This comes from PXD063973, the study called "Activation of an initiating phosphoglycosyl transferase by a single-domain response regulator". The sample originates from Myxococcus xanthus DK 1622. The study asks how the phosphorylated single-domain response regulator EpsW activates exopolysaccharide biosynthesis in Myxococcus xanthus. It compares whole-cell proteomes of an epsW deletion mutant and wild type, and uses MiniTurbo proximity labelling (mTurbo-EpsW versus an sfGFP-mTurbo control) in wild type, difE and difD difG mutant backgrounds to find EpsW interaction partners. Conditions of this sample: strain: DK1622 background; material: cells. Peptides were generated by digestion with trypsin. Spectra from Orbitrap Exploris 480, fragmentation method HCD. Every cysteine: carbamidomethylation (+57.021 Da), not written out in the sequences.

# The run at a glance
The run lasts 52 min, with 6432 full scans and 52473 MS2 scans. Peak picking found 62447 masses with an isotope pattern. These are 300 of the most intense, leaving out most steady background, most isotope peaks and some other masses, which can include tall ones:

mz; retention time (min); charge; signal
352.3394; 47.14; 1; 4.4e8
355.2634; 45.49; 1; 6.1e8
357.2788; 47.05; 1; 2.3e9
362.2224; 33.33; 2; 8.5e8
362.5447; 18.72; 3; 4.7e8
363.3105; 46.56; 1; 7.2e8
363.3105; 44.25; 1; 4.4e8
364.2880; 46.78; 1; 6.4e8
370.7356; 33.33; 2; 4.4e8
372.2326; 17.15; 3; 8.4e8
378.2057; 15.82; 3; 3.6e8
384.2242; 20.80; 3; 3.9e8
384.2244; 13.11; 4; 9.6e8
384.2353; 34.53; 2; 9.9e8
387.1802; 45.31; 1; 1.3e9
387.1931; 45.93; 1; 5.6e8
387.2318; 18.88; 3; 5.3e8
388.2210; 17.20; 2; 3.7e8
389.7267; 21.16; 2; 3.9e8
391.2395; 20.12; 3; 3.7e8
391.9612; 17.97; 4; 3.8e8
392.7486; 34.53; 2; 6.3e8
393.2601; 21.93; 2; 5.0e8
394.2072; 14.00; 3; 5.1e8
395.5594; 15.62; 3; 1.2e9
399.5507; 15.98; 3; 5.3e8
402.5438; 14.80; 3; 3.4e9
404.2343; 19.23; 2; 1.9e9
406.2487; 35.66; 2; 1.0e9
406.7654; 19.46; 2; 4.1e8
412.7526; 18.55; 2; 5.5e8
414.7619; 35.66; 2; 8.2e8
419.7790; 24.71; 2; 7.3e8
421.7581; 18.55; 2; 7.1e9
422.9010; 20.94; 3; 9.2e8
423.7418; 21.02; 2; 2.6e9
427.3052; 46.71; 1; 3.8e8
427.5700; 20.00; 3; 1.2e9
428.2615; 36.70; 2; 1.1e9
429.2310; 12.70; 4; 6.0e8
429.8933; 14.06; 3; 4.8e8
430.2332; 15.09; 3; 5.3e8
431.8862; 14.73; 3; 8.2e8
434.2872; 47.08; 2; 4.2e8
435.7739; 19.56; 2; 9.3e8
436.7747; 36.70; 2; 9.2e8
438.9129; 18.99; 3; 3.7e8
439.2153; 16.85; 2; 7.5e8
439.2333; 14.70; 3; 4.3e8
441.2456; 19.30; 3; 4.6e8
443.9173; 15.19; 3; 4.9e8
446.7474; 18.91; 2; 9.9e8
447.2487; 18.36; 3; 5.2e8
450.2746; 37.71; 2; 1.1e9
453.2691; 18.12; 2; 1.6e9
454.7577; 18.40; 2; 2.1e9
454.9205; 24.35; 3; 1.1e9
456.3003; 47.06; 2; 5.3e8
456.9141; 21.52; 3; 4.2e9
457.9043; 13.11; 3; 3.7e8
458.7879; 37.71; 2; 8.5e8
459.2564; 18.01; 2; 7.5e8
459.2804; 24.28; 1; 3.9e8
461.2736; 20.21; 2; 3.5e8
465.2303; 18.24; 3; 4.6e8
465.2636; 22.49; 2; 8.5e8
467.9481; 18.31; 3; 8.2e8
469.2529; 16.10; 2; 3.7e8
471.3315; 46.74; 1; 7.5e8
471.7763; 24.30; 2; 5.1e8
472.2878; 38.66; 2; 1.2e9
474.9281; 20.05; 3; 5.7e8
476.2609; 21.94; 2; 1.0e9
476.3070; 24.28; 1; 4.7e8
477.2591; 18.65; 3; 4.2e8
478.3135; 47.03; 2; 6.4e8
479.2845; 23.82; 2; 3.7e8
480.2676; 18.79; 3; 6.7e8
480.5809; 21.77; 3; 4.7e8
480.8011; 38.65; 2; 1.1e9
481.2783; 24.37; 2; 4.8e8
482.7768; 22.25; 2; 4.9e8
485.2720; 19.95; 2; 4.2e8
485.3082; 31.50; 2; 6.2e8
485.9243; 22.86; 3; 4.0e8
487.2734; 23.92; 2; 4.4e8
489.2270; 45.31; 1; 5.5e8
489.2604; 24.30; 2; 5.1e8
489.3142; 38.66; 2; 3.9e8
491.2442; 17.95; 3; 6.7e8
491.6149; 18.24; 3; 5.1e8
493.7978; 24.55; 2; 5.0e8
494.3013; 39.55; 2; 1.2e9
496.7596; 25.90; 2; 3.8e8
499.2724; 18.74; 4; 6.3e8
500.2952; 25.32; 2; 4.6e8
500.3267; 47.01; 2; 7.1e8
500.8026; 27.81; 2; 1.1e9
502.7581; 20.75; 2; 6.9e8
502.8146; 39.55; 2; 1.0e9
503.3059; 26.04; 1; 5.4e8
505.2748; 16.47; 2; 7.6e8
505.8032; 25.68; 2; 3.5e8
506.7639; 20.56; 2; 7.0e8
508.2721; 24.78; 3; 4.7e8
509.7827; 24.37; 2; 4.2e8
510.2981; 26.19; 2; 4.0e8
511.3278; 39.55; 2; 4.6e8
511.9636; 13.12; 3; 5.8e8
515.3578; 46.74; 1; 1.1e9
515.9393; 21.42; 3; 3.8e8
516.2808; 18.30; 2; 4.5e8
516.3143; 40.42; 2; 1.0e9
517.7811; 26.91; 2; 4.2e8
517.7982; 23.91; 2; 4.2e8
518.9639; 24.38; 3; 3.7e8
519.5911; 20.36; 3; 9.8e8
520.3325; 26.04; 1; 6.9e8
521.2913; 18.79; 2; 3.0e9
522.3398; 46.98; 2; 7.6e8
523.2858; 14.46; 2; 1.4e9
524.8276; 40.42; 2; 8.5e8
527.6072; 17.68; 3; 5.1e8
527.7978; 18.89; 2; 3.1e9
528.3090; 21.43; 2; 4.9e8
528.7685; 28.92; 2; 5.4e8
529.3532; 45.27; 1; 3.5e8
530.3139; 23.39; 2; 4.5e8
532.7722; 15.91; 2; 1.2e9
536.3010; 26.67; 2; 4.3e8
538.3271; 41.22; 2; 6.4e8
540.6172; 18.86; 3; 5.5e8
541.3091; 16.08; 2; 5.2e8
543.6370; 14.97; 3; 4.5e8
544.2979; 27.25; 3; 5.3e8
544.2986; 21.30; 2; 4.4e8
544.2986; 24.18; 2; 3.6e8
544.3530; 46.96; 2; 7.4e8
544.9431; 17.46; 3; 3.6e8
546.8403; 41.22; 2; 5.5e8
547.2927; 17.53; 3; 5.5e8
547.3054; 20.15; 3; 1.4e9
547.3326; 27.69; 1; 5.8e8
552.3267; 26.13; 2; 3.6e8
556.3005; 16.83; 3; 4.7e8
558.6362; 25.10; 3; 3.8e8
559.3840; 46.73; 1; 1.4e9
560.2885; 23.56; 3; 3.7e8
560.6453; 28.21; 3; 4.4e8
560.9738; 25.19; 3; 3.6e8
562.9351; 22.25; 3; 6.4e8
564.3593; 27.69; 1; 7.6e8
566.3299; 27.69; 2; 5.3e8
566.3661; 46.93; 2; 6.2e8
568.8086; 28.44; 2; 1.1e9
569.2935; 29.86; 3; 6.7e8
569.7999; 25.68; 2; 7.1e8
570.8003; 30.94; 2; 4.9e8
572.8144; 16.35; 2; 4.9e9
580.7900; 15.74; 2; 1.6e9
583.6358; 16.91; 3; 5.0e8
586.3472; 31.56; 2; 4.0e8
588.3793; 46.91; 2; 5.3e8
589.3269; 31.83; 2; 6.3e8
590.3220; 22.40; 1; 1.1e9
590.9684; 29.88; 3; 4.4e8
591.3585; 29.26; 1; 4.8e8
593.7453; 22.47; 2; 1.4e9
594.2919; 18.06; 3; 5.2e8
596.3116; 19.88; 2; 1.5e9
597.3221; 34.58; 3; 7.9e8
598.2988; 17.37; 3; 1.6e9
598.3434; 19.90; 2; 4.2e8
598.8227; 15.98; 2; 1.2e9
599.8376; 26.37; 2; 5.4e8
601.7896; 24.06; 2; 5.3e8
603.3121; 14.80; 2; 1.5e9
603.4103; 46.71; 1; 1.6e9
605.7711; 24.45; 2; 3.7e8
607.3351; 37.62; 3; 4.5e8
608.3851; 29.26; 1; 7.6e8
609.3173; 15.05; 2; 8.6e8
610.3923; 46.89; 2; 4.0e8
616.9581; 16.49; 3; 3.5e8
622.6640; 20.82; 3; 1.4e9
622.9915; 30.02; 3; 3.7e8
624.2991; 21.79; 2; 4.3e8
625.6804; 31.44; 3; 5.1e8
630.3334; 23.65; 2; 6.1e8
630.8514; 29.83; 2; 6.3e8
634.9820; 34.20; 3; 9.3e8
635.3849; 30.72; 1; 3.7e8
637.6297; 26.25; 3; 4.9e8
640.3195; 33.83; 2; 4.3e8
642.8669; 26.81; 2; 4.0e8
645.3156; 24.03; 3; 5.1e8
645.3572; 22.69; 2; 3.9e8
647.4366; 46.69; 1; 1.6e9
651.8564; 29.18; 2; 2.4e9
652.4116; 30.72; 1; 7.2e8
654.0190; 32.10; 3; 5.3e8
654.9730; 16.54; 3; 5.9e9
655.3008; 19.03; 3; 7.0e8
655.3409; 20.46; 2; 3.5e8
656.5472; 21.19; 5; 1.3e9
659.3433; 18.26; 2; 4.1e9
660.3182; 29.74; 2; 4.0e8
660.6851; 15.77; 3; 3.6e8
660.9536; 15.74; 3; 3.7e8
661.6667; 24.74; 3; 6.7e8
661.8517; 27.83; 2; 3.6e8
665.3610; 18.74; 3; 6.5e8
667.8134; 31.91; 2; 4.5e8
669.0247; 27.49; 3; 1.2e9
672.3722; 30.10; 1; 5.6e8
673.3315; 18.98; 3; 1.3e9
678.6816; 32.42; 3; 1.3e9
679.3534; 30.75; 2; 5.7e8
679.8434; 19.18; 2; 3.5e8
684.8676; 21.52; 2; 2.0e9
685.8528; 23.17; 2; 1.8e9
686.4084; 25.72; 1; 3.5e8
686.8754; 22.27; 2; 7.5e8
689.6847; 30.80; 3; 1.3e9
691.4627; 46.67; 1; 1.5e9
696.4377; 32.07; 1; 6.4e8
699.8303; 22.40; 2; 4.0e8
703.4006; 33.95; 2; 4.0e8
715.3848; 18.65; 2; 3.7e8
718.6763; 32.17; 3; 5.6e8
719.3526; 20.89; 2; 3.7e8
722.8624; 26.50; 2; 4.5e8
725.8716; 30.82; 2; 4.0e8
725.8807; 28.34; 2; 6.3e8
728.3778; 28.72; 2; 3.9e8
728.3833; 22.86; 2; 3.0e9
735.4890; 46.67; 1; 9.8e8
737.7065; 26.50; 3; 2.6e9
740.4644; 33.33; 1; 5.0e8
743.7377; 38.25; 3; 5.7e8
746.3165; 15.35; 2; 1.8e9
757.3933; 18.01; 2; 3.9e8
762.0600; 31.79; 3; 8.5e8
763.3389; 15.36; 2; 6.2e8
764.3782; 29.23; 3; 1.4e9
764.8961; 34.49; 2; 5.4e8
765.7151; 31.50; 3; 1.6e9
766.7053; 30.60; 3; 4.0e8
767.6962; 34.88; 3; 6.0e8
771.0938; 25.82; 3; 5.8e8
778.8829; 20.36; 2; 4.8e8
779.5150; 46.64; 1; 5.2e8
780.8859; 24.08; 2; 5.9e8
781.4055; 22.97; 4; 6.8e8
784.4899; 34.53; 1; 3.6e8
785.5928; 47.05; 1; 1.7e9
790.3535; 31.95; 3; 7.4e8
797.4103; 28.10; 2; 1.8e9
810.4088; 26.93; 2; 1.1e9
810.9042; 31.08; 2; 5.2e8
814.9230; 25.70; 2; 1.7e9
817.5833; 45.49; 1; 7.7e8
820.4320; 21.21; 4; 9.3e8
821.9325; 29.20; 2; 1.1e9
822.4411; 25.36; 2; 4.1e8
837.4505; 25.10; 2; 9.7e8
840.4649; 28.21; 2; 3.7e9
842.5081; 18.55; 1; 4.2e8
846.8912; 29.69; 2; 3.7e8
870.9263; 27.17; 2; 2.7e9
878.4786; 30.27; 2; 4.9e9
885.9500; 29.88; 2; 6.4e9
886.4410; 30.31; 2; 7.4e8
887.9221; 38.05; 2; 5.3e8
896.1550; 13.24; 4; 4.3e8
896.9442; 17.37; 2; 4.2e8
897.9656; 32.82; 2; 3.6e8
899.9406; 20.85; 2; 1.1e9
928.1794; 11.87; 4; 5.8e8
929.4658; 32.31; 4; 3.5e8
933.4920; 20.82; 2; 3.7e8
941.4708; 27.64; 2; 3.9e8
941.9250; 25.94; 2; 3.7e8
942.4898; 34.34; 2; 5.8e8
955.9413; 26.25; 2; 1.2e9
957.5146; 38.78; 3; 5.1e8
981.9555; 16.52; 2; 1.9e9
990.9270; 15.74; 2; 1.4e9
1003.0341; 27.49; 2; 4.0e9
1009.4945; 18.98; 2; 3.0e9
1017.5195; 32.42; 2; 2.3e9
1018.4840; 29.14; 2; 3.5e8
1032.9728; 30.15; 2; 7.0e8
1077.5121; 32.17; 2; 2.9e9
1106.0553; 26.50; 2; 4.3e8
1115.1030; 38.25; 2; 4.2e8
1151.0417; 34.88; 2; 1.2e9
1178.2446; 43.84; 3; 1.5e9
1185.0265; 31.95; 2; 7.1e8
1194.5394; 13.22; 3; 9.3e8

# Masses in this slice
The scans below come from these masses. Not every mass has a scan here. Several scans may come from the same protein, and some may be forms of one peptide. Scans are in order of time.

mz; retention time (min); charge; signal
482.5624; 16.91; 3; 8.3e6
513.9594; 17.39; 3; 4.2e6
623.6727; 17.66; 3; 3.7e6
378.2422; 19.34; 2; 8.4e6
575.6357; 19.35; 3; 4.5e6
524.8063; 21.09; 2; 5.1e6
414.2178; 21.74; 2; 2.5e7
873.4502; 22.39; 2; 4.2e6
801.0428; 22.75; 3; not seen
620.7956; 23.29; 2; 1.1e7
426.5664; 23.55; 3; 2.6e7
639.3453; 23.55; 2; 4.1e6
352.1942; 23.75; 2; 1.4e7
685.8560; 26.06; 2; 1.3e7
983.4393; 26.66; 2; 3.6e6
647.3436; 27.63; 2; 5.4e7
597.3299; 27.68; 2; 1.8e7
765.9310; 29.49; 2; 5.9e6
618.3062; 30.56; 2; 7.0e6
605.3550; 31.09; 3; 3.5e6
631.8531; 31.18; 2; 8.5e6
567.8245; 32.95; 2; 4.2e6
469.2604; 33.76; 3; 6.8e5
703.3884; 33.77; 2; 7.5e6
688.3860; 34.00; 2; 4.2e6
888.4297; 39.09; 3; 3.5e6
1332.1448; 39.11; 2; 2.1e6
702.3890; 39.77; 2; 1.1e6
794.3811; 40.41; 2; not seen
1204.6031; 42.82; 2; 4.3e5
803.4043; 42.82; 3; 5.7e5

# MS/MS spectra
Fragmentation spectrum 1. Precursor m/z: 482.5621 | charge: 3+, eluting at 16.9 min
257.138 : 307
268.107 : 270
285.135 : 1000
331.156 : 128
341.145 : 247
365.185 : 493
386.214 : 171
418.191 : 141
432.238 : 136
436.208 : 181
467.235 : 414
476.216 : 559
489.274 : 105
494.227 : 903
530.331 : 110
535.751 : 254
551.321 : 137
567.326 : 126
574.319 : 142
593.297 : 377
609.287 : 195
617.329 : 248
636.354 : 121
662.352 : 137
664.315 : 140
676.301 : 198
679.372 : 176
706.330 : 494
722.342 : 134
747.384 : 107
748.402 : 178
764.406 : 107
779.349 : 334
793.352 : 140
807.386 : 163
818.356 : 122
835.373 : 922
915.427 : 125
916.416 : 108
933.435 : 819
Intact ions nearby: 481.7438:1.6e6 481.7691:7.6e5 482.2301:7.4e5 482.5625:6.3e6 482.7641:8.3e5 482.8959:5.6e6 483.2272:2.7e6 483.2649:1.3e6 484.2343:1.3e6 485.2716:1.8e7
Matched peaks: internal-FH-CO 257.138 | internal-FH 285.135 | internal-PNE 341.145 | y3 365.185 | b7-H2O^2 418.191 | y4-H2O 476.216 | y4 494.227 | y9^2 535.751 | y5 593.297 | y10^2 609.287 | b6-H2O 706.330 | y6 722.342 | b7-H2O 835.373 | y8-H2O 915.427 | y8-NH3 916.416 | y8 933.435
Assignment: EVFHPNEVEMSK
Probability: 99%
Lower-ranked matches: none found

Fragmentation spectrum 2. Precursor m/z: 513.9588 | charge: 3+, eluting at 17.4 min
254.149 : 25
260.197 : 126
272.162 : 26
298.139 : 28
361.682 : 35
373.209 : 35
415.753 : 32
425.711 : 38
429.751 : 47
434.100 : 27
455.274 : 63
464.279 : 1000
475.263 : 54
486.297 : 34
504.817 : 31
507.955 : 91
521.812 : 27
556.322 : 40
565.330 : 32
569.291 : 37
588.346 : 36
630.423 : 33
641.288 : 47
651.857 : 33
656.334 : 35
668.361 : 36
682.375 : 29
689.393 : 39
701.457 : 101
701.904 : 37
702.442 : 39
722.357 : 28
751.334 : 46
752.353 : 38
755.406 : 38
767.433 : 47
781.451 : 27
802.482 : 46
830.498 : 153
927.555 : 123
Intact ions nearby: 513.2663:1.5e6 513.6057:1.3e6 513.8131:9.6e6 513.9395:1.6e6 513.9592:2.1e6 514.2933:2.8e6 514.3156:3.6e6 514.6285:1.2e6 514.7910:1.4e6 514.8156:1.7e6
Matched peaks: b7^2 373.209 | b8^2 429.751 | b9^2 486.297 | precursor-H2O^3 507.955 | b10^2 521.812 | b11-H2O^2 556.322 | b11^2 565.330 | y5 569.291 | y6 682.375 | y13^2 701.904
Assignment: HTRPGPVIIASYTK
Probability: 90%
Lower-ranked matches: none found
Probably mixed in: HRADLEQTLSNVR (3+, m/z 513.61): y4 475.263 | y5 588.346 | y6 689.393 | b6 722.357

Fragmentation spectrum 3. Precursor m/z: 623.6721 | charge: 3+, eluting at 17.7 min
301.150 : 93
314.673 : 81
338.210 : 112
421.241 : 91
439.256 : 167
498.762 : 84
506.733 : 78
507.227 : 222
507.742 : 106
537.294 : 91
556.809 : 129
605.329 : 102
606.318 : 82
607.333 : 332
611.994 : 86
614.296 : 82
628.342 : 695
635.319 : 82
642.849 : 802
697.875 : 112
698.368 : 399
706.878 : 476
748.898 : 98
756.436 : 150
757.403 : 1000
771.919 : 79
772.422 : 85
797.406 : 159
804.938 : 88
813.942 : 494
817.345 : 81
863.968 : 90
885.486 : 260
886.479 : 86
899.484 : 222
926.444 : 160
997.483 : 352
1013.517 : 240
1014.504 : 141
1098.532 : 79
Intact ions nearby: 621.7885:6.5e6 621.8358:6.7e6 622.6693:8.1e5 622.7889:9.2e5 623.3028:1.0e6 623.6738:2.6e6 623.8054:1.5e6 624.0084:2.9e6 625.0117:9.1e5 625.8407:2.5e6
Matched peaks: internal-TQA 301.150 | y6^2 314.673 | b3-H2O 338.210 | b4-H2O 439.256 | y9-NH3^2 498.762 | y10^2 556.809 | y11^2 607.333 | y6 628.342 | y12^2 642.849 | y13-H2O^2 697.875 | y13-NH3^2 698.368 | y13^2 706.878 | b14^2 748.898 | y7 756.436 | b7 757.403 | y15-H2O^2 804.938 | y15^2 813.942 | y8 885.486
Assignment: ELLTQATVQEKPASTRP
Probability: 99%
Lower-ranked matches: none found

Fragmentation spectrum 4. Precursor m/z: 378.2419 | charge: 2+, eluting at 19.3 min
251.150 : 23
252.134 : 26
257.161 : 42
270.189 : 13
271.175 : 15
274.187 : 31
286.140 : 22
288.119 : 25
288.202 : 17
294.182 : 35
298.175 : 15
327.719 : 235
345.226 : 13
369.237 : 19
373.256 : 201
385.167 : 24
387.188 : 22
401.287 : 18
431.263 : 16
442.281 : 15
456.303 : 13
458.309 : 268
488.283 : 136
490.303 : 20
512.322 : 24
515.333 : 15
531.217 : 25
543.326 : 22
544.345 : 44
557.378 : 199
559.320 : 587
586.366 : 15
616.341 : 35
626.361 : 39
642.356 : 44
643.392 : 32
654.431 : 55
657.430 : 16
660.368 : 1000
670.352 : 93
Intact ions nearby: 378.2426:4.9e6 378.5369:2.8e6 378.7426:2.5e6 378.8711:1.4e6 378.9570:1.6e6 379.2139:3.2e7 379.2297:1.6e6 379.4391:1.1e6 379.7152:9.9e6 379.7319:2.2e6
Matched peaks: y2-NH3 271.175 | y2 288.202 | b3 298.175 | y6^2 327.719 | precursor-H2O^2 369.237 | y3 401.287 | y4 458.309 | y5 557.378 | y6 654.431
Assignment: TPVGILR
Probability: 98%
Lower-ranked matches: none found

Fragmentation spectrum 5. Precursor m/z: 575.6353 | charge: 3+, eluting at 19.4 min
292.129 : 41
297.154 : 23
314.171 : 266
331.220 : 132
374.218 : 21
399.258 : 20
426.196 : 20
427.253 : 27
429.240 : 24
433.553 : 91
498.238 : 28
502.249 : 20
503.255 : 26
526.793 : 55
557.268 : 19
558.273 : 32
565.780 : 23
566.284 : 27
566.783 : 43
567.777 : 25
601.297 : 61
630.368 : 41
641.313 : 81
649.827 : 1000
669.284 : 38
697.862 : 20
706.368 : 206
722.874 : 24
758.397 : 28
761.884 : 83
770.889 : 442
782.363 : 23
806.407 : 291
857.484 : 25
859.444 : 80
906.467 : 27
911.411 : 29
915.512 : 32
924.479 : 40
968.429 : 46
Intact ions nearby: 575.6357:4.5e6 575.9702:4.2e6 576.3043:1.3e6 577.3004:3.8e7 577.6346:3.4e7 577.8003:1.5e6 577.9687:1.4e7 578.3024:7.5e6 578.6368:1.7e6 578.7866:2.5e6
Matched peaks: internal-PAQ 297.154 | b3 314.171 | y2 331.220 | a4 399.258 | internal-PAQE 426.196 | b4 427.253 | y9-NH3^2 557.268 | y9^2 565.780 | y9^2 13C 566.284 | y10^2 601.297 | y5 630.368 | y11-NH3^2 641.313 | y11^2 649.827 | internal-PAQEQD 669.284 | y12^2 706.368 | y13-H2O^2 761.884 | y13^2 770.889 | y14^2 806.407
Assignment: LAELPAQEQDALDRR
Probability: 99%
Lower-ranked matches: none found

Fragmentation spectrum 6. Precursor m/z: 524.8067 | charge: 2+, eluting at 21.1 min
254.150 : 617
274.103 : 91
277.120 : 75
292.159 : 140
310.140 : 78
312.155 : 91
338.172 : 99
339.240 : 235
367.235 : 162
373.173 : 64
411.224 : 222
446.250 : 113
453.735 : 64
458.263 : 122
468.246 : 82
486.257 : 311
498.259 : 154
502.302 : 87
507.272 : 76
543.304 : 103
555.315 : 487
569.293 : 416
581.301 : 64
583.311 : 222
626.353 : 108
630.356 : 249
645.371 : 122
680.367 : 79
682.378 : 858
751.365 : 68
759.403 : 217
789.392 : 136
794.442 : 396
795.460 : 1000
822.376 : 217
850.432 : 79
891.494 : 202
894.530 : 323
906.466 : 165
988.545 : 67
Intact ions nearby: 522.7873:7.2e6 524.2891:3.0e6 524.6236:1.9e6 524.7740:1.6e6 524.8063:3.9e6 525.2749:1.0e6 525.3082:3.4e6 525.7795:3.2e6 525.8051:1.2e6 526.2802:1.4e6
Matched peaks: b3 254.150 | a4 339.240 | b4 367.235 | y3 411.224 | y4 498.259 | y5 569.293 | y6 682.378 | y7 795.460 | y8 894.530
Assignment: GPVIIASYTK
Probability: 99%
Lower-ranked matches: none found

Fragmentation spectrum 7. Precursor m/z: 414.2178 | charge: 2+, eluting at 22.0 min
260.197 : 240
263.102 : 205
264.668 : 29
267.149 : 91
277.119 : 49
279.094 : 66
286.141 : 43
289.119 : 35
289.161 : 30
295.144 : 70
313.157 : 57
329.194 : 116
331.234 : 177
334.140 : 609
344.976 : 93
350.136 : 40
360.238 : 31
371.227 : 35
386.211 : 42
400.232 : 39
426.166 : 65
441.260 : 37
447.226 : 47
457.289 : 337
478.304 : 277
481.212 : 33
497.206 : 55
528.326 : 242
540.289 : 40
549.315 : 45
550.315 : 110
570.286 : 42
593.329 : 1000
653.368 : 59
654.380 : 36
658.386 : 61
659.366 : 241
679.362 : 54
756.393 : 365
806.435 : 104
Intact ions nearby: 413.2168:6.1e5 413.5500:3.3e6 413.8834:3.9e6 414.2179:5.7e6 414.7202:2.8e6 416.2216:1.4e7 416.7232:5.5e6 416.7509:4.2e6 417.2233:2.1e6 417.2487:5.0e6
Matched peaks: y2 260.197 | internal-DF 263.102 | y3 331.234 | internal-DFA 334.140 | b3 350.136 | internal-YDF 426.166 | internal-DFAL 447.226 | y4 478.304 | b4 497.206 | y5 593.329 | y6 756.393
Assignment: AYDFALK
Probability: 99%
Lower-ranked matches: none found

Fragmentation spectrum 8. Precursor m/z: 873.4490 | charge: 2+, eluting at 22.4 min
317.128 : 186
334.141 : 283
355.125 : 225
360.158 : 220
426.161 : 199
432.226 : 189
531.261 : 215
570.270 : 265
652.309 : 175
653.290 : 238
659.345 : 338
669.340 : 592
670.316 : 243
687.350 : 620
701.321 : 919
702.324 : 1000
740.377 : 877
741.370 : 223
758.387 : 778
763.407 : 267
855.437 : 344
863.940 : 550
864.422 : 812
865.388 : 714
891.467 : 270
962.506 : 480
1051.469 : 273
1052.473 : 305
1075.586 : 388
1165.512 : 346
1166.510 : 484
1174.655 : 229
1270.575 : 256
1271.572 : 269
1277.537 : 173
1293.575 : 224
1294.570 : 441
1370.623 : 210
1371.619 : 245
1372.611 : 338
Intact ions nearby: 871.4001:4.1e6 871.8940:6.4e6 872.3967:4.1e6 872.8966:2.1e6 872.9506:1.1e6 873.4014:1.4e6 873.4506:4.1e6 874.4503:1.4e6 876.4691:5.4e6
Matched peaks: b3-NH3 355.125 | b4-NH3 426.161 | b6-H2O 652.309 | b6-NH3 653.290 | b6 670.316 | y7 763.407 | precursor-H2O^2 863.940 | y8 891.467 | y9 962.506 | y10 1075.586 | y11 1174.655
Assignment: QQDAQVLAQGYSPAIR picked at isotope +1
Probability: 90%
Lower-ranked matches: none found

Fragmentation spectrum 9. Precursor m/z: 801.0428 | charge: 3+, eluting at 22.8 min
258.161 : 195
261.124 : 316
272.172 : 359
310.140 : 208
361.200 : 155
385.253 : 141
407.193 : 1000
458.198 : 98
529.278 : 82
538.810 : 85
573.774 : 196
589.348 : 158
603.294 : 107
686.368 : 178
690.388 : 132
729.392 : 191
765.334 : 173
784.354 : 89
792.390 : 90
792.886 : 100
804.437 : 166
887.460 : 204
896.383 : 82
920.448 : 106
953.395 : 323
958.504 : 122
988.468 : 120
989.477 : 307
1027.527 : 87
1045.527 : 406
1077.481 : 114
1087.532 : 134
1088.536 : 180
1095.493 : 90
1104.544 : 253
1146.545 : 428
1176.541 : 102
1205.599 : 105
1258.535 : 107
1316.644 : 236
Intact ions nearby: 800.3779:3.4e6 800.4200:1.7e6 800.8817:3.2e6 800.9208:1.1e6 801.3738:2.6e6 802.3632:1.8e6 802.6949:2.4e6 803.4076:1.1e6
Matched peaks: y2 272.172 | y3 385.253 | y5 589.348 | y11^2 603.294 | y6 690.388 | y7 804.437 | b9-H2O 1077.481 | y10-NH3 1087.532 | y10-NH3 13C 1088.536 | b9 1095.493 | y10 1104.544 | y11 1205.599
Assignment: TQKWEYDGSTTN[Deamidated]GQNTGFIPR
Probability: 85%
Lower-ranked matches: none found

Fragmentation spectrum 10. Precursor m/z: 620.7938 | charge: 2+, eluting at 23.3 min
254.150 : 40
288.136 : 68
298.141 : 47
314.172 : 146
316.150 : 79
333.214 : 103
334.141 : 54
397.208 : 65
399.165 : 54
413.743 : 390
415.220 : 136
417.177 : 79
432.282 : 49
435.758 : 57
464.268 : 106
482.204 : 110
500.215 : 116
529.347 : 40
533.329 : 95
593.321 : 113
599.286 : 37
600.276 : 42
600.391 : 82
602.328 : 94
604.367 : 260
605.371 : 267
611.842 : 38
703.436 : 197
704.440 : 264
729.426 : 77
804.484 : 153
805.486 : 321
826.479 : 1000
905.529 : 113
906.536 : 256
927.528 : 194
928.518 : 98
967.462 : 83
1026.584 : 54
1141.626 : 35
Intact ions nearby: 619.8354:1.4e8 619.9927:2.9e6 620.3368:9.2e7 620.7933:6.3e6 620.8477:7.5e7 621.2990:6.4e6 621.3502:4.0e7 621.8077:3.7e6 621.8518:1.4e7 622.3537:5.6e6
Matched peaks: y8 967.462
Assignment: LCAEGYLQMR
Probability: 60%
Lower-ranked matches: none found

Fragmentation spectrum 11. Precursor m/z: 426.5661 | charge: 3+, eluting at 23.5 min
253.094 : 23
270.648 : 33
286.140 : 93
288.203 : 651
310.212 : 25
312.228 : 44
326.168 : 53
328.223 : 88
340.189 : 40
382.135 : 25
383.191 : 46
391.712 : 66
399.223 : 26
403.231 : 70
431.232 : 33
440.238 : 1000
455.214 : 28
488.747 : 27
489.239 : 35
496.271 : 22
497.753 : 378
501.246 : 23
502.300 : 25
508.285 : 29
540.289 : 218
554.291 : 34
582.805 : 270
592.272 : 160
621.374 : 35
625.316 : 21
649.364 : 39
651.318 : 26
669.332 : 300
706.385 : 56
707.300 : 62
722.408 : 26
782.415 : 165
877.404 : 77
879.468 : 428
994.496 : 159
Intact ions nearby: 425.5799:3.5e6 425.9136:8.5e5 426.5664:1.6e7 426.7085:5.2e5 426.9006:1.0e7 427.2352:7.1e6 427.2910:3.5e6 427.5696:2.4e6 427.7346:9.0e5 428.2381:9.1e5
Matched peaks: internal-HD 253.094 | y4^2 270.648 | internal-GID 286.140 | y2 288.203 | y5-H2O^2 326.168 | internal-PLE 340.189 | internal-EHD 382.135 | internal-GIDP 383.191 | y6^2 391.712 | b4 399.223 | y3 403.231 | y7-H2O^2 431.232 | y7^2 440.238 | internal-DPLE 455.214 | y8-H2O^2 488.747 | y8-NH3^2 489.239 | y8^2 497.753 | y4 540.289 | y9^2 554.291 | y10^2 582.805 | internal-PLEHD 592.272 | y5-H2O 651.318 | y5 669.332 | y6 782.415 | y7 879.468 | y8 994.496
Assignment: IGIDPLEHDIR
Probability: 99%
Lower-ranked matches: none found

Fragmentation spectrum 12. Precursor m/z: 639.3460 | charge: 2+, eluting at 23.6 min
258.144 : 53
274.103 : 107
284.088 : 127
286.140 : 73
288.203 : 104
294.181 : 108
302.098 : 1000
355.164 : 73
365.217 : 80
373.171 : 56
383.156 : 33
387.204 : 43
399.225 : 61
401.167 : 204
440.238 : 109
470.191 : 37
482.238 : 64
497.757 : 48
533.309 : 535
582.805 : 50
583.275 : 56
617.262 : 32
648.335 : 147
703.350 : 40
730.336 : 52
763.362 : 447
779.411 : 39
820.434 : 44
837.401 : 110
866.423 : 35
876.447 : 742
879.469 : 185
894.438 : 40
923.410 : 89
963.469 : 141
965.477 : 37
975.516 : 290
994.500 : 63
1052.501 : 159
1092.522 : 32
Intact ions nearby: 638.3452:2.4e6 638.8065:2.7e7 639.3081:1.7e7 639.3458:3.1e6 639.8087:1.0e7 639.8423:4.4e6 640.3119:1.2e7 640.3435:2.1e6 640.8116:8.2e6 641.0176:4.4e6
The same neutral mass as scan 11, at another charge and at about the same time. Shared peaks include scan 11's b4, y2, y7, y7^2, y8, y8^2 and y10^2.
Matched peaks: y2 288.203 | b4 399.225 | y7^2 440.238 | y8^2 497.757 | y10^2 582.805 | y7 879.469 | y8 994.500
Assignment: IGIDPLEHDIR
Probability: 90%
Lower-ranked matches: none found
Probably mixed in: DGEVLDDPAAFK (2+, m/z 638.81): y2 294.181 | b3 302.098 | y3 365.217 | b4 401.167 | y5 533.309 | y6 648.335 | y7 763.362 | y8 876.447 | y9 975.516

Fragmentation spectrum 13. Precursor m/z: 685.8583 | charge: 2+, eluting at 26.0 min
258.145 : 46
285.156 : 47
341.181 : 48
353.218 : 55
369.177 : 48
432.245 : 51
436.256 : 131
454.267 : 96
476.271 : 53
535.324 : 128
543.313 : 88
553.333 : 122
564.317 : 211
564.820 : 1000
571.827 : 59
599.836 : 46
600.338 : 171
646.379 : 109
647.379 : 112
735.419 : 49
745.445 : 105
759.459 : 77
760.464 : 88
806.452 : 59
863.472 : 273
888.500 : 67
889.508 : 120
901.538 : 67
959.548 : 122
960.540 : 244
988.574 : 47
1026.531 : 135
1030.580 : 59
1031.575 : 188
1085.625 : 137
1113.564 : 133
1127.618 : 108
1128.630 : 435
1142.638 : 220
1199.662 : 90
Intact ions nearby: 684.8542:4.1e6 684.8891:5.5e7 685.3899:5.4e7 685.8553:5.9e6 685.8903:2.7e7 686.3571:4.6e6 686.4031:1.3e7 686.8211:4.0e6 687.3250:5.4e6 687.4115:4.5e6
Matched peaks: b3 258.145 | y8^2 432.245 | y6 735.419 | y7 806.452 | y8 863.472 | y9 1026.531 | y10 1113.564
Assignment: SGLSYGANSVFIR
Probability: 90%
Lower-ranked matches: none found
Probably mixed in: VAAPAAELGLTEVK (2+, m/z 684.89): y4 476.271 | y6 646.379 | y7 759.459 | y8 888.500 | y10 1030.580

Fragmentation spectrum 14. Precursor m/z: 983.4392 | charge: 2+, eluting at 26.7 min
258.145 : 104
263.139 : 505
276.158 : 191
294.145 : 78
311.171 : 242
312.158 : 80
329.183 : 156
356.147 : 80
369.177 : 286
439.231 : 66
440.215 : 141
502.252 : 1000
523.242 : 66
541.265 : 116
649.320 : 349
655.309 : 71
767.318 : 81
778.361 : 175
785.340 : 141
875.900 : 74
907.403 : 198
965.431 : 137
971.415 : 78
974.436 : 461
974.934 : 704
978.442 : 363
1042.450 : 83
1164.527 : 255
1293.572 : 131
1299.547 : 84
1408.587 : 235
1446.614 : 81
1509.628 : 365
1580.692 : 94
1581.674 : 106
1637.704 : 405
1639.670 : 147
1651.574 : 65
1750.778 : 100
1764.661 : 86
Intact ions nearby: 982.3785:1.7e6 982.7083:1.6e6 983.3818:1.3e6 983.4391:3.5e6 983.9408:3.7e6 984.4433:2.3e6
Matched peaks: y2-H2O 258.145 | y2 276.158 | b3-H2O 311.171 | b3-NH3 312.158 | b3 329.183 | internal-PEE 356.147 | b4-NH3 369.177 | b5-H2O 439.231 | b5-NH3 440.215 | y4 502.252 | b6-NH3 541.265 | y5 649.320 | b7-H2O 655.309 | y6 778.361 | b8-NH3 785.340 | y15^2 875.900 | y7 907.403 | b9-NH3 971.415 | precursor-H2O^2 974.436 | precursor-NH3^2 974.934 | y8 978.442 | b10-NH3 1042.450 | y9 1164.527 | y10 1293.572 | b12-H2O 1299.547 | y11 1408.587 | b13-H2O 1446.614 | y12 1509.628 | y13 1580.692 | y14 1637.704 | y15 1750.778
Assignment: QSIGATDEWAEEFPEEK
Probability: 99%
Lower-ranked matches: none found

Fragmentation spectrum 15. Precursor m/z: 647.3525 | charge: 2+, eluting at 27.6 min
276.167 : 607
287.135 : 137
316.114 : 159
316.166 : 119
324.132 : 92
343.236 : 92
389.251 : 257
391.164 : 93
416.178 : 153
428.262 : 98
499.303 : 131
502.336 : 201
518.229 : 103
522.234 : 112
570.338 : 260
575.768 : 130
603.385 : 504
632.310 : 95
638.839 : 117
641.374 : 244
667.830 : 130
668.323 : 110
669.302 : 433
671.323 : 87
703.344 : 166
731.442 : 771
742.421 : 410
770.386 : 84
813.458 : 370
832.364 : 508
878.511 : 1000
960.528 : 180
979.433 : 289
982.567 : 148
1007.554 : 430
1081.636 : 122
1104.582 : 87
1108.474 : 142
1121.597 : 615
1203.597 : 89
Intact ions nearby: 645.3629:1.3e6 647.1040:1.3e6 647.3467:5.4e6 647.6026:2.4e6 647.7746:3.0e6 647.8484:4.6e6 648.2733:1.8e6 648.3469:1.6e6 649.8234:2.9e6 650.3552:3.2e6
Matched peaks: b3-H2O 316.166 | y4 428.262 | y5 499.303 | y6 570.338 | precursor-NH3^2 638.839 | y7 641.374 | y8 742.421 | y9 813.458 | y10 960.528
Assignment: VSFFATAAAPVGR
Probability: 99%
Lower-ranked matches: none found
Probably mixed in: TANEFQTLLTR (2+, m/z 647.34): y2 276.167 | b3 287.135 | y3 389.251 | b4 416.178 | y4 502.336 | y5 603.385 | y6 731.442 | y7 878.511 | y8 1007.554 | y9 1121.597

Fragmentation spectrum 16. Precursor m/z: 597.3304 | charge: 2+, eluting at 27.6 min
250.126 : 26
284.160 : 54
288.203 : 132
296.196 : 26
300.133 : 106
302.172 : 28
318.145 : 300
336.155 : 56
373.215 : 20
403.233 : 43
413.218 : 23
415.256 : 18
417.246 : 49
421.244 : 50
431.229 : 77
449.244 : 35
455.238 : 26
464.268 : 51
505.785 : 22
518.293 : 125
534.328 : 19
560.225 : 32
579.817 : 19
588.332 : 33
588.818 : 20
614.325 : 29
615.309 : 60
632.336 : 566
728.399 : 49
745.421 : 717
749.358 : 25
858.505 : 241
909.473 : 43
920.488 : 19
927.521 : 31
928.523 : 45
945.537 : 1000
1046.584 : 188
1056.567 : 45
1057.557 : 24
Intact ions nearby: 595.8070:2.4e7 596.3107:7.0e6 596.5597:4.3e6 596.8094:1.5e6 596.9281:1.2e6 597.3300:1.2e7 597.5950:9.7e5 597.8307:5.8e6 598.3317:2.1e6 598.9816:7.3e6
Matched peaks: internal-TSL-H2O 284.160 | y2 288.203 | internal-TSL 302.172 | b3-H2O 318.145 | b3 336.155 | y6^2 373.215 | internal-TSLL 415.256 | y3 417.246 | y7-NH3^2 421.244 | b4-H2O 431.229 | b4 449.244 | y8-H2O^2 464.268 | y4 518.293 | precursor-NH3^2 588.818 | y5-H2O 614.325 | y5-NH3 615.309 | y5 632.336 | y6-NH3 728.399 | y6 745.421 | y7 858.505 | y8-H2O 927.521 | y8 945.537 | y9 1046.584
Assignment: FTSLLNTELR
Probability: 99%
Lower-ranked matches: none found

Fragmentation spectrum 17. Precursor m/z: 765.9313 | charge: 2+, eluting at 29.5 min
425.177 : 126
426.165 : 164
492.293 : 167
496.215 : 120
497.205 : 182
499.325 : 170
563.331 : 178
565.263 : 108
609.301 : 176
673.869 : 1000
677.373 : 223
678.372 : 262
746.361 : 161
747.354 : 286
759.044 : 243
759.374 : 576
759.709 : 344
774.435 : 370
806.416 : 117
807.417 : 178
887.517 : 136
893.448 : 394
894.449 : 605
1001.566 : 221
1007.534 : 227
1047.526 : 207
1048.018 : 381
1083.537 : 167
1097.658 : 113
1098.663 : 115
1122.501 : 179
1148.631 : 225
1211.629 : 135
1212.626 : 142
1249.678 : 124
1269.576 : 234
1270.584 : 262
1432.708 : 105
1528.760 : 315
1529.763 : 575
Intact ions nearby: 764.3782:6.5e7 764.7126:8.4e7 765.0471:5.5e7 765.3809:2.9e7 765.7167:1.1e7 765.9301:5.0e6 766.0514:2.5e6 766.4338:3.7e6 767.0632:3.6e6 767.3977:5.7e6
Matched peaks: y12^2 673.869 | y7 774.435 | y8 887.517 | y9 1001.566 | b10-H2O 1083.537 | y10 1148.631 | y11 1249.678
Assignment: LAPTFNISEQVALK
Probability: 90%
Lower-ranked matches: none found
Probably mixed in: QAGADAIHPGYGFLSENAAFVR (3+, m/z 764.38): y4 492.293 | y5 563.331 | y6 677.373 | y7 806.416 | y8 893.448

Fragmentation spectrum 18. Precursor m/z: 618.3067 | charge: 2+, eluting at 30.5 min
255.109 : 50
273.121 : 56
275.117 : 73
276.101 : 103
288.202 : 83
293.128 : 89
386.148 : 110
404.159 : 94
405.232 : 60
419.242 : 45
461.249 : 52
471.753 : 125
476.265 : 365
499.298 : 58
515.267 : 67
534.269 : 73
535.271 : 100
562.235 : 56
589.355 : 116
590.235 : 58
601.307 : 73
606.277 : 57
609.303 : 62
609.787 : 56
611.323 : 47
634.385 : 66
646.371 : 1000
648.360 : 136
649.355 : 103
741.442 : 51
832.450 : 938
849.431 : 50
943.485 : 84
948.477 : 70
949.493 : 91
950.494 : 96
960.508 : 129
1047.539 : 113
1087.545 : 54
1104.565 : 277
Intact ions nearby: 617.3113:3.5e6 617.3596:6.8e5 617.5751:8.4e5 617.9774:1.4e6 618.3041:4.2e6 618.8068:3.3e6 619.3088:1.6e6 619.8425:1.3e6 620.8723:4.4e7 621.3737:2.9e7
Matched peaks: internal-GSQ-H2O 255.109 | internal-GSQ 273.121 | b3 276.101 | y2 288.202 | b4-H2O 386.148 | b4 404.159 | y3 419.242 | y4 476.265 | y9-H2O^2 515.267 | y5 589.355 | b5 590.235 | precursor-H2O^2 609.303 | precursor-NH3^2 609.787 | y6 646.371 | y7 832.450 | y8-NH3 943.485 | y8 960.508 | y9 1047.539 | y10-NH3 1087.545 | y10 1104.565
Assignment: MGSQWGLGMLR
Probability: 99%
Lower-ranked matches: none found

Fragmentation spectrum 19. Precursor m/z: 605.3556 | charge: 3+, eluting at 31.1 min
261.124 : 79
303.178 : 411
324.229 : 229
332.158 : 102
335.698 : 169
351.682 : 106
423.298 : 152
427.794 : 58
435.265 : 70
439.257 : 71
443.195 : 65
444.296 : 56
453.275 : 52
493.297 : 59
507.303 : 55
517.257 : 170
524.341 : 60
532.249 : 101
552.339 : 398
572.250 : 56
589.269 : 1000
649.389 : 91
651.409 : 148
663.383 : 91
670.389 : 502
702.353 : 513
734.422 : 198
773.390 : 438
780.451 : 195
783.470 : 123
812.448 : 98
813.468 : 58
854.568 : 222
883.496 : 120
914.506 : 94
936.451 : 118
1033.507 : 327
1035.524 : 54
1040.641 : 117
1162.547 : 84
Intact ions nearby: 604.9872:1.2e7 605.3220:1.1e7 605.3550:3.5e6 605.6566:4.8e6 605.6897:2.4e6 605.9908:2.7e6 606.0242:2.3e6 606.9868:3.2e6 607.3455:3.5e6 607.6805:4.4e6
Matched peaks: y6^2 335.698 | b4 435.265 | y4 444.296 | b6 663.383 | y6 670.389 | b7 734.422 | y15-H2O^2 780.451 | y7 783.470 | b8-H2O 813.468 | b9-H2O 914.506
Assignment: HVVVIDAPTVLPEGVLR
Probability: 90%
Lower-ranked matches: none found
Probably mixed in: VEPLLVEPYALGNDQR (3+, m/z 604.99): y2 303.178 | b4 439.257 | y4 532.249 | b5 552.339 | y5 589.269 | b6 651.409 | y6 702.353 | y7 773.390 | y8 936.451 | y9 1033.507 | y10 1162.547

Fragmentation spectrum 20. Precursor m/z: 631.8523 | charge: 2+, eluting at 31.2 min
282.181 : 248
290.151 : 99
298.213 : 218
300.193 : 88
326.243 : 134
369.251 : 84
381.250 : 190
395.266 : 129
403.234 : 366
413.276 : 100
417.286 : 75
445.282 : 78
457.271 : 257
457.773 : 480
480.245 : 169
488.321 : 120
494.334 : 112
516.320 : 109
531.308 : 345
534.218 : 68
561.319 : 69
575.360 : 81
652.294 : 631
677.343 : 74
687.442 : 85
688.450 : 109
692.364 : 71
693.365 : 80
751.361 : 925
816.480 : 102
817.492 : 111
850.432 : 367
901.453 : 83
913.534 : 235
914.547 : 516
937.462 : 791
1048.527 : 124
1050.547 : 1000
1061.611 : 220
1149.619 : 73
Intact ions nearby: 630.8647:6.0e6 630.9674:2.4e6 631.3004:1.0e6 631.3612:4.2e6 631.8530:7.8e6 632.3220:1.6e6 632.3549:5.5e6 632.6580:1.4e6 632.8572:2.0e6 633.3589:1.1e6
Matched peaks: internal-VLS-H2O 282.181 | internal-VLS 300.193 | b3 326.243 | b4-H2O 395.266 | b4 413.276 | y4 480.245 | b5-H2O 494.334 | y6 652.294 | y7 751.361 | y8 850.432 | y9 937.462 | y10 1050.547 | y11 1149.619
Assignment: LVLSVVGDFDAK
Probability: 99%
Lower-ranked matches: none found

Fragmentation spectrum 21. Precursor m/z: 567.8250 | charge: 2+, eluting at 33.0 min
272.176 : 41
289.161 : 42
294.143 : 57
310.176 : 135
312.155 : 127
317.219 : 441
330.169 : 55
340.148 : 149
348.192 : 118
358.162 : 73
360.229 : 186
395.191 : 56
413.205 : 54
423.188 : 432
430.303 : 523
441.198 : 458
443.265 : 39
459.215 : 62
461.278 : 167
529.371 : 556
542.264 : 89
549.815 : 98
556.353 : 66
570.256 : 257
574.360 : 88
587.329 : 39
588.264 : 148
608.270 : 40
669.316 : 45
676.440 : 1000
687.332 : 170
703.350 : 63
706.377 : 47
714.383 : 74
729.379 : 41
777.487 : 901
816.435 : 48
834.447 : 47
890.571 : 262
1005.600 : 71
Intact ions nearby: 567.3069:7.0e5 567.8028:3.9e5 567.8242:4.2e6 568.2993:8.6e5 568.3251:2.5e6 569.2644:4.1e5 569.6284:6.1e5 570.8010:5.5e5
Matched peaks: y3 317.219 | a3 330.169 | b3-H2O 340.148 | internal-TFV 348.192 | b3 358.162 | internal-FVL 360.229 | y4 430.303 | b4-H2O 441.198 | internal-LTFV 461.278 | y5 529.371 | b5-H2O 588.264 | y6 676.440 | b6-H2O 687.332 | y7 777.487 | y8 890.571 | y9 1005.600
Assignment: EDLTFVLIGK
Probability: 99%
Lower-ranked matches: none found

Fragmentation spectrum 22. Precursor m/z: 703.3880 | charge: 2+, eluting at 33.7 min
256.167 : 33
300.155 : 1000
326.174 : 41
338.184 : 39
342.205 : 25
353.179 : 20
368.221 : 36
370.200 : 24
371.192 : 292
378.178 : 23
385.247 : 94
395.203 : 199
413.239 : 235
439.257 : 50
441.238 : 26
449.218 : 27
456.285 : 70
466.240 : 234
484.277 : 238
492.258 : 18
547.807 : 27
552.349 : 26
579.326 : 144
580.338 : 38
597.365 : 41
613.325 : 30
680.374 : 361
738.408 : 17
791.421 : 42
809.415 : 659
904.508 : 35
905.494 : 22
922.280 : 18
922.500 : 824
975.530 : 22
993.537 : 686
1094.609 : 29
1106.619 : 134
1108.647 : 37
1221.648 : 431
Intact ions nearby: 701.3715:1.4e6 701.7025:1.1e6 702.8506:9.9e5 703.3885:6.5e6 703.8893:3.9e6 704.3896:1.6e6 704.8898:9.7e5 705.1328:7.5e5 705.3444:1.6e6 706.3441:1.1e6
Matched peaks: b3 300.155 | y2 338.184 | internal-IDL 342.205 | y3-NH3 378.178 | a4 385.247 | y3 395.203 | b4 413.239 | y4-NH3 449.218 | a5 456.285 | y4 466.240 | b5 484.277 | y5 579.326 | b6 597.365 | y6 680.374 | y7 809.415 | y8 922.500 | y9-H2O 975.530 | y9 993.537 | y10 1106.619 | y11 1221.648
Assignment: AIDLALETLAGYR
Probability: 99%
Lower-ranked matches: none found

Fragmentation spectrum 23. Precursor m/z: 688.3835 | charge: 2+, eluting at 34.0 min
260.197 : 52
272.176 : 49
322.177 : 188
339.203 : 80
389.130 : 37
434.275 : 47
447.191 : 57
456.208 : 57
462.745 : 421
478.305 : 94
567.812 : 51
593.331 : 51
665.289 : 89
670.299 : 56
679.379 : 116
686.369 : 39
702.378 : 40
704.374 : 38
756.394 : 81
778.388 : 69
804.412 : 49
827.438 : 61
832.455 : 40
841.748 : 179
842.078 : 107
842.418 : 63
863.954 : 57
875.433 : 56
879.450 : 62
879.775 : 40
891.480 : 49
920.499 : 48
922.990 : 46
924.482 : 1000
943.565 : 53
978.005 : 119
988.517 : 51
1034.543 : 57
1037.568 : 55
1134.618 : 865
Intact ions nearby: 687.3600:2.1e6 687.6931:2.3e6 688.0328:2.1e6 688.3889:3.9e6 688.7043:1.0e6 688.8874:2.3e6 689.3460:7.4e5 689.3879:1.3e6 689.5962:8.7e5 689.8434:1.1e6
Relative to scan 7, this peptide measures about 548.33 Da heavier. The peaks in common include scan 7's y2, y4, y5 and y6.
Matched peaks: y2 260.197 | b3-NH3 322.177 | b3 339.203 | b4-H2O 434.275 | internal-PAYD 447.191 | y8^2 462.745 | y4 478.305 | y10^2 567.812 | y5 593.331 | internal-PAYDFA 665.289 | precursor-H2O^2 679.379 | y6 756.394 | y7 827.438 | y8 924.482 | y9 1037.568 | y10 1134.618
Assignment: QLPLPAYDFALK
Probability: 99%
Lower-ranked matches: none found

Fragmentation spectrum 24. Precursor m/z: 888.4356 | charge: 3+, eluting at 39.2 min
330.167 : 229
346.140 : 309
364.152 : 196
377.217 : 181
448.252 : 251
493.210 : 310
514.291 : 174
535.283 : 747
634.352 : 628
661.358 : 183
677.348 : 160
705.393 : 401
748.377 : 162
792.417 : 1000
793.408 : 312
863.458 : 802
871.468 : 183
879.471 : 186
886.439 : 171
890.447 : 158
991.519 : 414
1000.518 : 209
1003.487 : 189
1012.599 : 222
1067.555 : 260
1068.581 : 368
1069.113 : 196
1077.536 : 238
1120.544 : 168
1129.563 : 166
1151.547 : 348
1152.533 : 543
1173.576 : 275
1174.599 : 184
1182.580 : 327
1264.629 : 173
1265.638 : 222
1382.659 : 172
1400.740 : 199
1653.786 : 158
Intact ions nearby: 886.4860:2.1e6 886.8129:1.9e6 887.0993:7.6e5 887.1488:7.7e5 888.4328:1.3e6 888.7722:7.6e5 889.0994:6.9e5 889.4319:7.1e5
Matched peaks: b3 330.167 | y3 377.217 | y4 448.252 | b5 514.291 | y5 535.283 | y6 634.352 | b6 661.358 | y7 705.393 | y8 792.417 | y9 863.458 | y11 1067.555 | y12 1182.580 | y13-NH3 1264.629 | y13-NH3 13C 1265.638 | b13 1382.659 | b16 1653.786
Assignment: LSELAFYGLDASDVDGFASAVSATTR
Probability: 99%
Lower-ranked matches: none found

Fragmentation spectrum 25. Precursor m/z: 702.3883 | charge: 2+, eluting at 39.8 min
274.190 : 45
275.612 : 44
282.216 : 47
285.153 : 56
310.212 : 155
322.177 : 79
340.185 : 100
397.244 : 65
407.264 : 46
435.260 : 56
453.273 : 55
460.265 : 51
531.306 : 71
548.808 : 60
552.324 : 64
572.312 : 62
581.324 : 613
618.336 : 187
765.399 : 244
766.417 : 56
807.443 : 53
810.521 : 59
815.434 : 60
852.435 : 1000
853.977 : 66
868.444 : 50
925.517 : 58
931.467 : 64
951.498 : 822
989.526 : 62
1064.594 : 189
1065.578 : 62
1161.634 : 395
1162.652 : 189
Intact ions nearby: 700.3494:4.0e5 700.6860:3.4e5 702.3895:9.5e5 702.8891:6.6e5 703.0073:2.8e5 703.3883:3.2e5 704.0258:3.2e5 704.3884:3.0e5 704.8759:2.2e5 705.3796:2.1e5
Matched peaks: y2 274.190 | internal-PLV 310.212 | b3-H2O 322.177 | b3 340.185 | internal-PLVS 397.244 | b4-H2O 435.260 | b4 453.273 | y3 460.265 | y4 531.306 | y10-H2O^2 572.312 | y10^2 581.324 | y5 618.336 | y6 765.399 | y7 852.435 | y8 951.498 | y9 1064.594 | y10 1161.634
Assignment: ELPLVSFSAWVR
Probability: 99%
Lower-ranked matches: none found

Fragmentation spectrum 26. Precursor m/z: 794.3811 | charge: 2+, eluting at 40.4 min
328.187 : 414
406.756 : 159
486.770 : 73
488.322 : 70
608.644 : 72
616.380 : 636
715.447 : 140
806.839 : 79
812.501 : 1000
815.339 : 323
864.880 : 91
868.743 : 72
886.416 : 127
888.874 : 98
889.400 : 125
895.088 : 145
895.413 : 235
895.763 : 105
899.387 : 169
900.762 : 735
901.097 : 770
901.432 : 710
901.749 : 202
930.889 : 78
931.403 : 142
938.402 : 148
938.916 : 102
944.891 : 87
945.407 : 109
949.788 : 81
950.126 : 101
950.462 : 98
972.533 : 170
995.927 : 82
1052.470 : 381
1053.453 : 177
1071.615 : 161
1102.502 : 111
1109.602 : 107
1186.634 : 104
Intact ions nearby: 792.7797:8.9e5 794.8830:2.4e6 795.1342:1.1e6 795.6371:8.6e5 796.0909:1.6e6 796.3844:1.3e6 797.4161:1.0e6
Matched peaks: nothing assigned
Assignment: unassigned

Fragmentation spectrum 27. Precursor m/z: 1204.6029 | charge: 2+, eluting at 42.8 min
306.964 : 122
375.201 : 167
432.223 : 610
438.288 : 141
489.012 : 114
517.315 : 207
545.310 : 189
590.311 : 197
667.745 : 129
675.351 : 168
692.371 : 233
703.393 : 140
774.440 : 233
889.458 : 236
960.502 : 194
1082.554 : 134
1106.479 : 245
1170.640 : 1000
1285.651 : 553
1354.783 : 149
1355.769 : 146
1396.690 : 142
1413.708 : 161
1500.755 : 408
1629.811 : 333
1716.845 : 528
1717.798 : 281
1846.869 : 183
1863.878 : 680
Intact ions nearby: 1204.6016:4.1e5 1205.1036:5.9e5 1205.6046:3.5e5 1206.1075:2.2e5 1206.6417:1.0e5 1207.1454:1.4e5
Matched peaks: b3 375.201 | b4 432.223 | a5 517.315 | b5 545.310 | y5 590.311 | b6-NH3 675.351 | b6 692.371 | y6 703.393 | y7 774.440 | y8 889.458 | y9 960.502 | y11 1170.640 | y12 1285.651 | y13-NH3 1396.690 | y13 1413.708 | y14 1500.755 | y15 1629.811 | y16 1716.845 | y17-NH3 1846.869 | y17 1863.878
Assignment: NIFGIFSESQDPLADALQDSIK
Probability: 50%
Lower-ranked matches: NLFGIFSESQDPLADALQDSIK, probability 50%

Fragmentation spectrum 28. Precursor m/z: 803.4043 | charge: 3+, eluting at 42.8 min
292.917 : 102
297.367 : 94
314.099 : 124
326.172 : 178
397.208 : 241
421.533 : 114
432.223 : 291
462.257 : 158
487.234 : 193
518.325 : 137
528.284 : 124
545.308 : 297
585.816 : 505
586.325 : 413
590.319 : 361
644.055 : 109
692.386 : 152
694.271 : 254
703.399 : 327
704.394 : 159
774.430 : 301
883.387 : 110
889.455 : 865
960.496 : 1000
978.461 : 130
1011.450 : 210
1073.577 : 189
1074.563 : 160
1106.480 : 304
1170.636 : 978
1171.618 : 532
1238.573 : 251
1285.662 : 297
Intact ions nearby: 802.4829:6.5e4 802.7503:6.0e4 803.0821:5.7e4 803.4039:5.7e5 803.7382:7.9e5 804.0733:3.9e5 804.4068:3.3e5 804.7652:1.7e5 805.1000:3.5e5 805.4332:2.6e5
Matched peaks: internal-DPL 326.172 | internal-DPLA 397.208 | b4 432.223 | y4 462.257 | b5-NH3 528.284 | b5 545.308 | y11^2 585.816 | y5 590.319 | b6 692.386 | y6 703.399 | y7 774.430 | y8 889.455 | y9 960.496 | b9-NH3 978.461 | y10 1073.577 | y11 1170.636 | b11 1238.573 | y12 1285.662
Assignment: NIFGIFSESQDPLADALQDSIK
Probability: 50%
Lower-ranked matches: NLFGIFSESQDPLADALQDSIK, probability 50%

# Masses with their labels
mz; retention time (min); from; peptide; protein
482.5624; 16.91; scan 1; EVFHPNEVEMSK; glyQ
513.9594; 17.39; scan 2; HTRPGPVIIASYTK; Peptidase, M16 (Pitrilysin) family (Q1DE68)
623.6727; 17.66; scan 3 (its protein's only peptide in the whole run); ELLTQATVQEKPASTRP; carF (rests on one peptide)
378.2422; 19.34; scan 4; TPVGILR; TIGR04551 family protein (Q1CZV5)
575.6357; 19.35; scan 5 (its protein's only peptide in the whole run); LAELPAQEQDALDRR; Uncharacterized protein (Q1D146) (rests on one peptide)
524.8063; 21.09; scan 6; GPVIIASYTK; Peptidase, M16 (Pitrilysin) family (Q1DE68)
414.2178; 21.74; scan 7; AYDFALK; glyQ
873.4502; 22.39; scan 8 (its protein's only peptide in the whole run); QQDAQVLAQGYSPAIR picked at isotope +1; carF (rests on one peptide)
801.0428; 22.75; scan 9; TQKWEYDGSTTN[Deamidated]GQNTGFIPR; TIGR04551 family protein (Q1CZV5)
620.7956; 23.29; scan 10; LCAEGYLQMR (uncertain); glyQ, if the peptide is right
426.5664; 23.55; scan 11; IGIDPLEHDIR; glyQ
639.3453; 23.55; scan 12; IGIDPLEHDIR; glyQ
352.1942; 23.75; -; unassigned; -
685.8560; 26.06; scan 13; SGLSYGANSVFIR; Peptidase, M16 (Pitrilysin) family (Q1DE68)
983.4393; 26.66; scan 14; QSIGATDEWAEEFPEEK; TIGR04551 family protein (Q1CZV5)
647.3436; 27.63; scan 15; VSFFATAAAPVGR; Long-chain-fatty-acid--CoA ligase (Q1D6L1)
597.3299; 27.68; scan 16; FTSLLNTELR; Peptidase, M16 (Pitrilysin) family (Q1DE68)
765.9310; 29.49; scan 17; LAPTFNISEQVALK; TIGR04551 family protein (Q1CZV5)
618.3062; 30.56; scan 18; MGSQWGLGMLR; TIGR04551 family protein (Q1CZV5)
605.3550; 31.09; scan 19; HVVVIDAPTVLPEGVLR; Long-chain-fatty-acid--CoA ligase (Q1D6L1)
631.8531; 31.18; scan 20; LVLSVVGDFDAK; Peptidase, M16 (Pitrilysin) family (Q1DE68)
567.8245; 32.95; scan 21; EDLTFVLIGK; Peptidase, M16 (Pitrilysin) family (Q1DE68)
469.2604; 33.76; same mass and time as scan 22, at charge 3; AIDLALETLAGYR; Peptidase, M16 (Pitrilysin) family (Q1DE68)
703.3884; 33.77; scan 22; AIDLALETLAGYR; Peptidase, M16 (Pitrilysin) family (Q1DE68)
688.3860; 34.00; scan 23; QLPLPAYDFALK; glyQ
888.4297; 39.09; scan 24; LSELAFYGLDASDVDGFASAVSATTR; Peptidase, M16 (Pitrilysin) family (Q1DE68)
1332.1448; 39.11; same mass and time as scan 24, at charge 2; LSELAFYGLDASDVDGFASAVSATTR; Peptidase, M16 (Pitrilysin) family (Q1DE68)
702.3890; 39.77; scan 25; ELPLVSFSAWVR; Peptidase, M16 (Pitrilysin) family (Q1DE68)
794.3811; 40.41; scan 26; unassigned; -
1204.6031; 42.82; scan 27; NIFGIFSESQDPLADALQDSIK (I or L uncertain); TIGR04551 family protein (Q1CZV5)
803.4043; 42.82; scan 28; NIFGIFSESQDPLADALQDSIK (I or L uncertain); TIGR04551 family protein (Q1CZV5)

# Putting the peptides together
- Scans 1, 7, 11, 12 and 23: 4 peptides of Glycine--tRNA ligase alpha subunit (glyQ, Q1D7S0). These scans cover residues 99-109, 187-198 and 227-238 of its 330 residues. Scan 10 may belong here too.
- Scans 2, 6, 13, 16, 20, 21, 22, 24 and 25: 9 peptides of Peptidase, M16 (Pitrilysin) family (MXAN_0792, Q1DE68). These scans cover residues 65-76, 230-241, 316-325, 328-354, 361-373, 407-432 and 447-456 of its 486 residues.
- Scans 3 and 8: 2 peptides of Plasmanylethanolamine desaturase (carF, Q9AE87). These scans cover residues 12-27 and 265-281 of its 281 residues.
- Scans 4, 9, 14, 17, 18, 27 and 28: 6 peptides of TIGR04551 family protein (MXAN_5931, Q1CZV5). These scans cover residues 150-166, 220-233, 258-279, 289-295, 299-309 and 405-425 of its 671 residues.
- Scans 15 and 19: 2 peptides of Long-chain-fatty-acid--CoA ligase (MXAN_3518, Q1D6L1). These scans cover residues 145-161 and 357-369 of its 618 residues.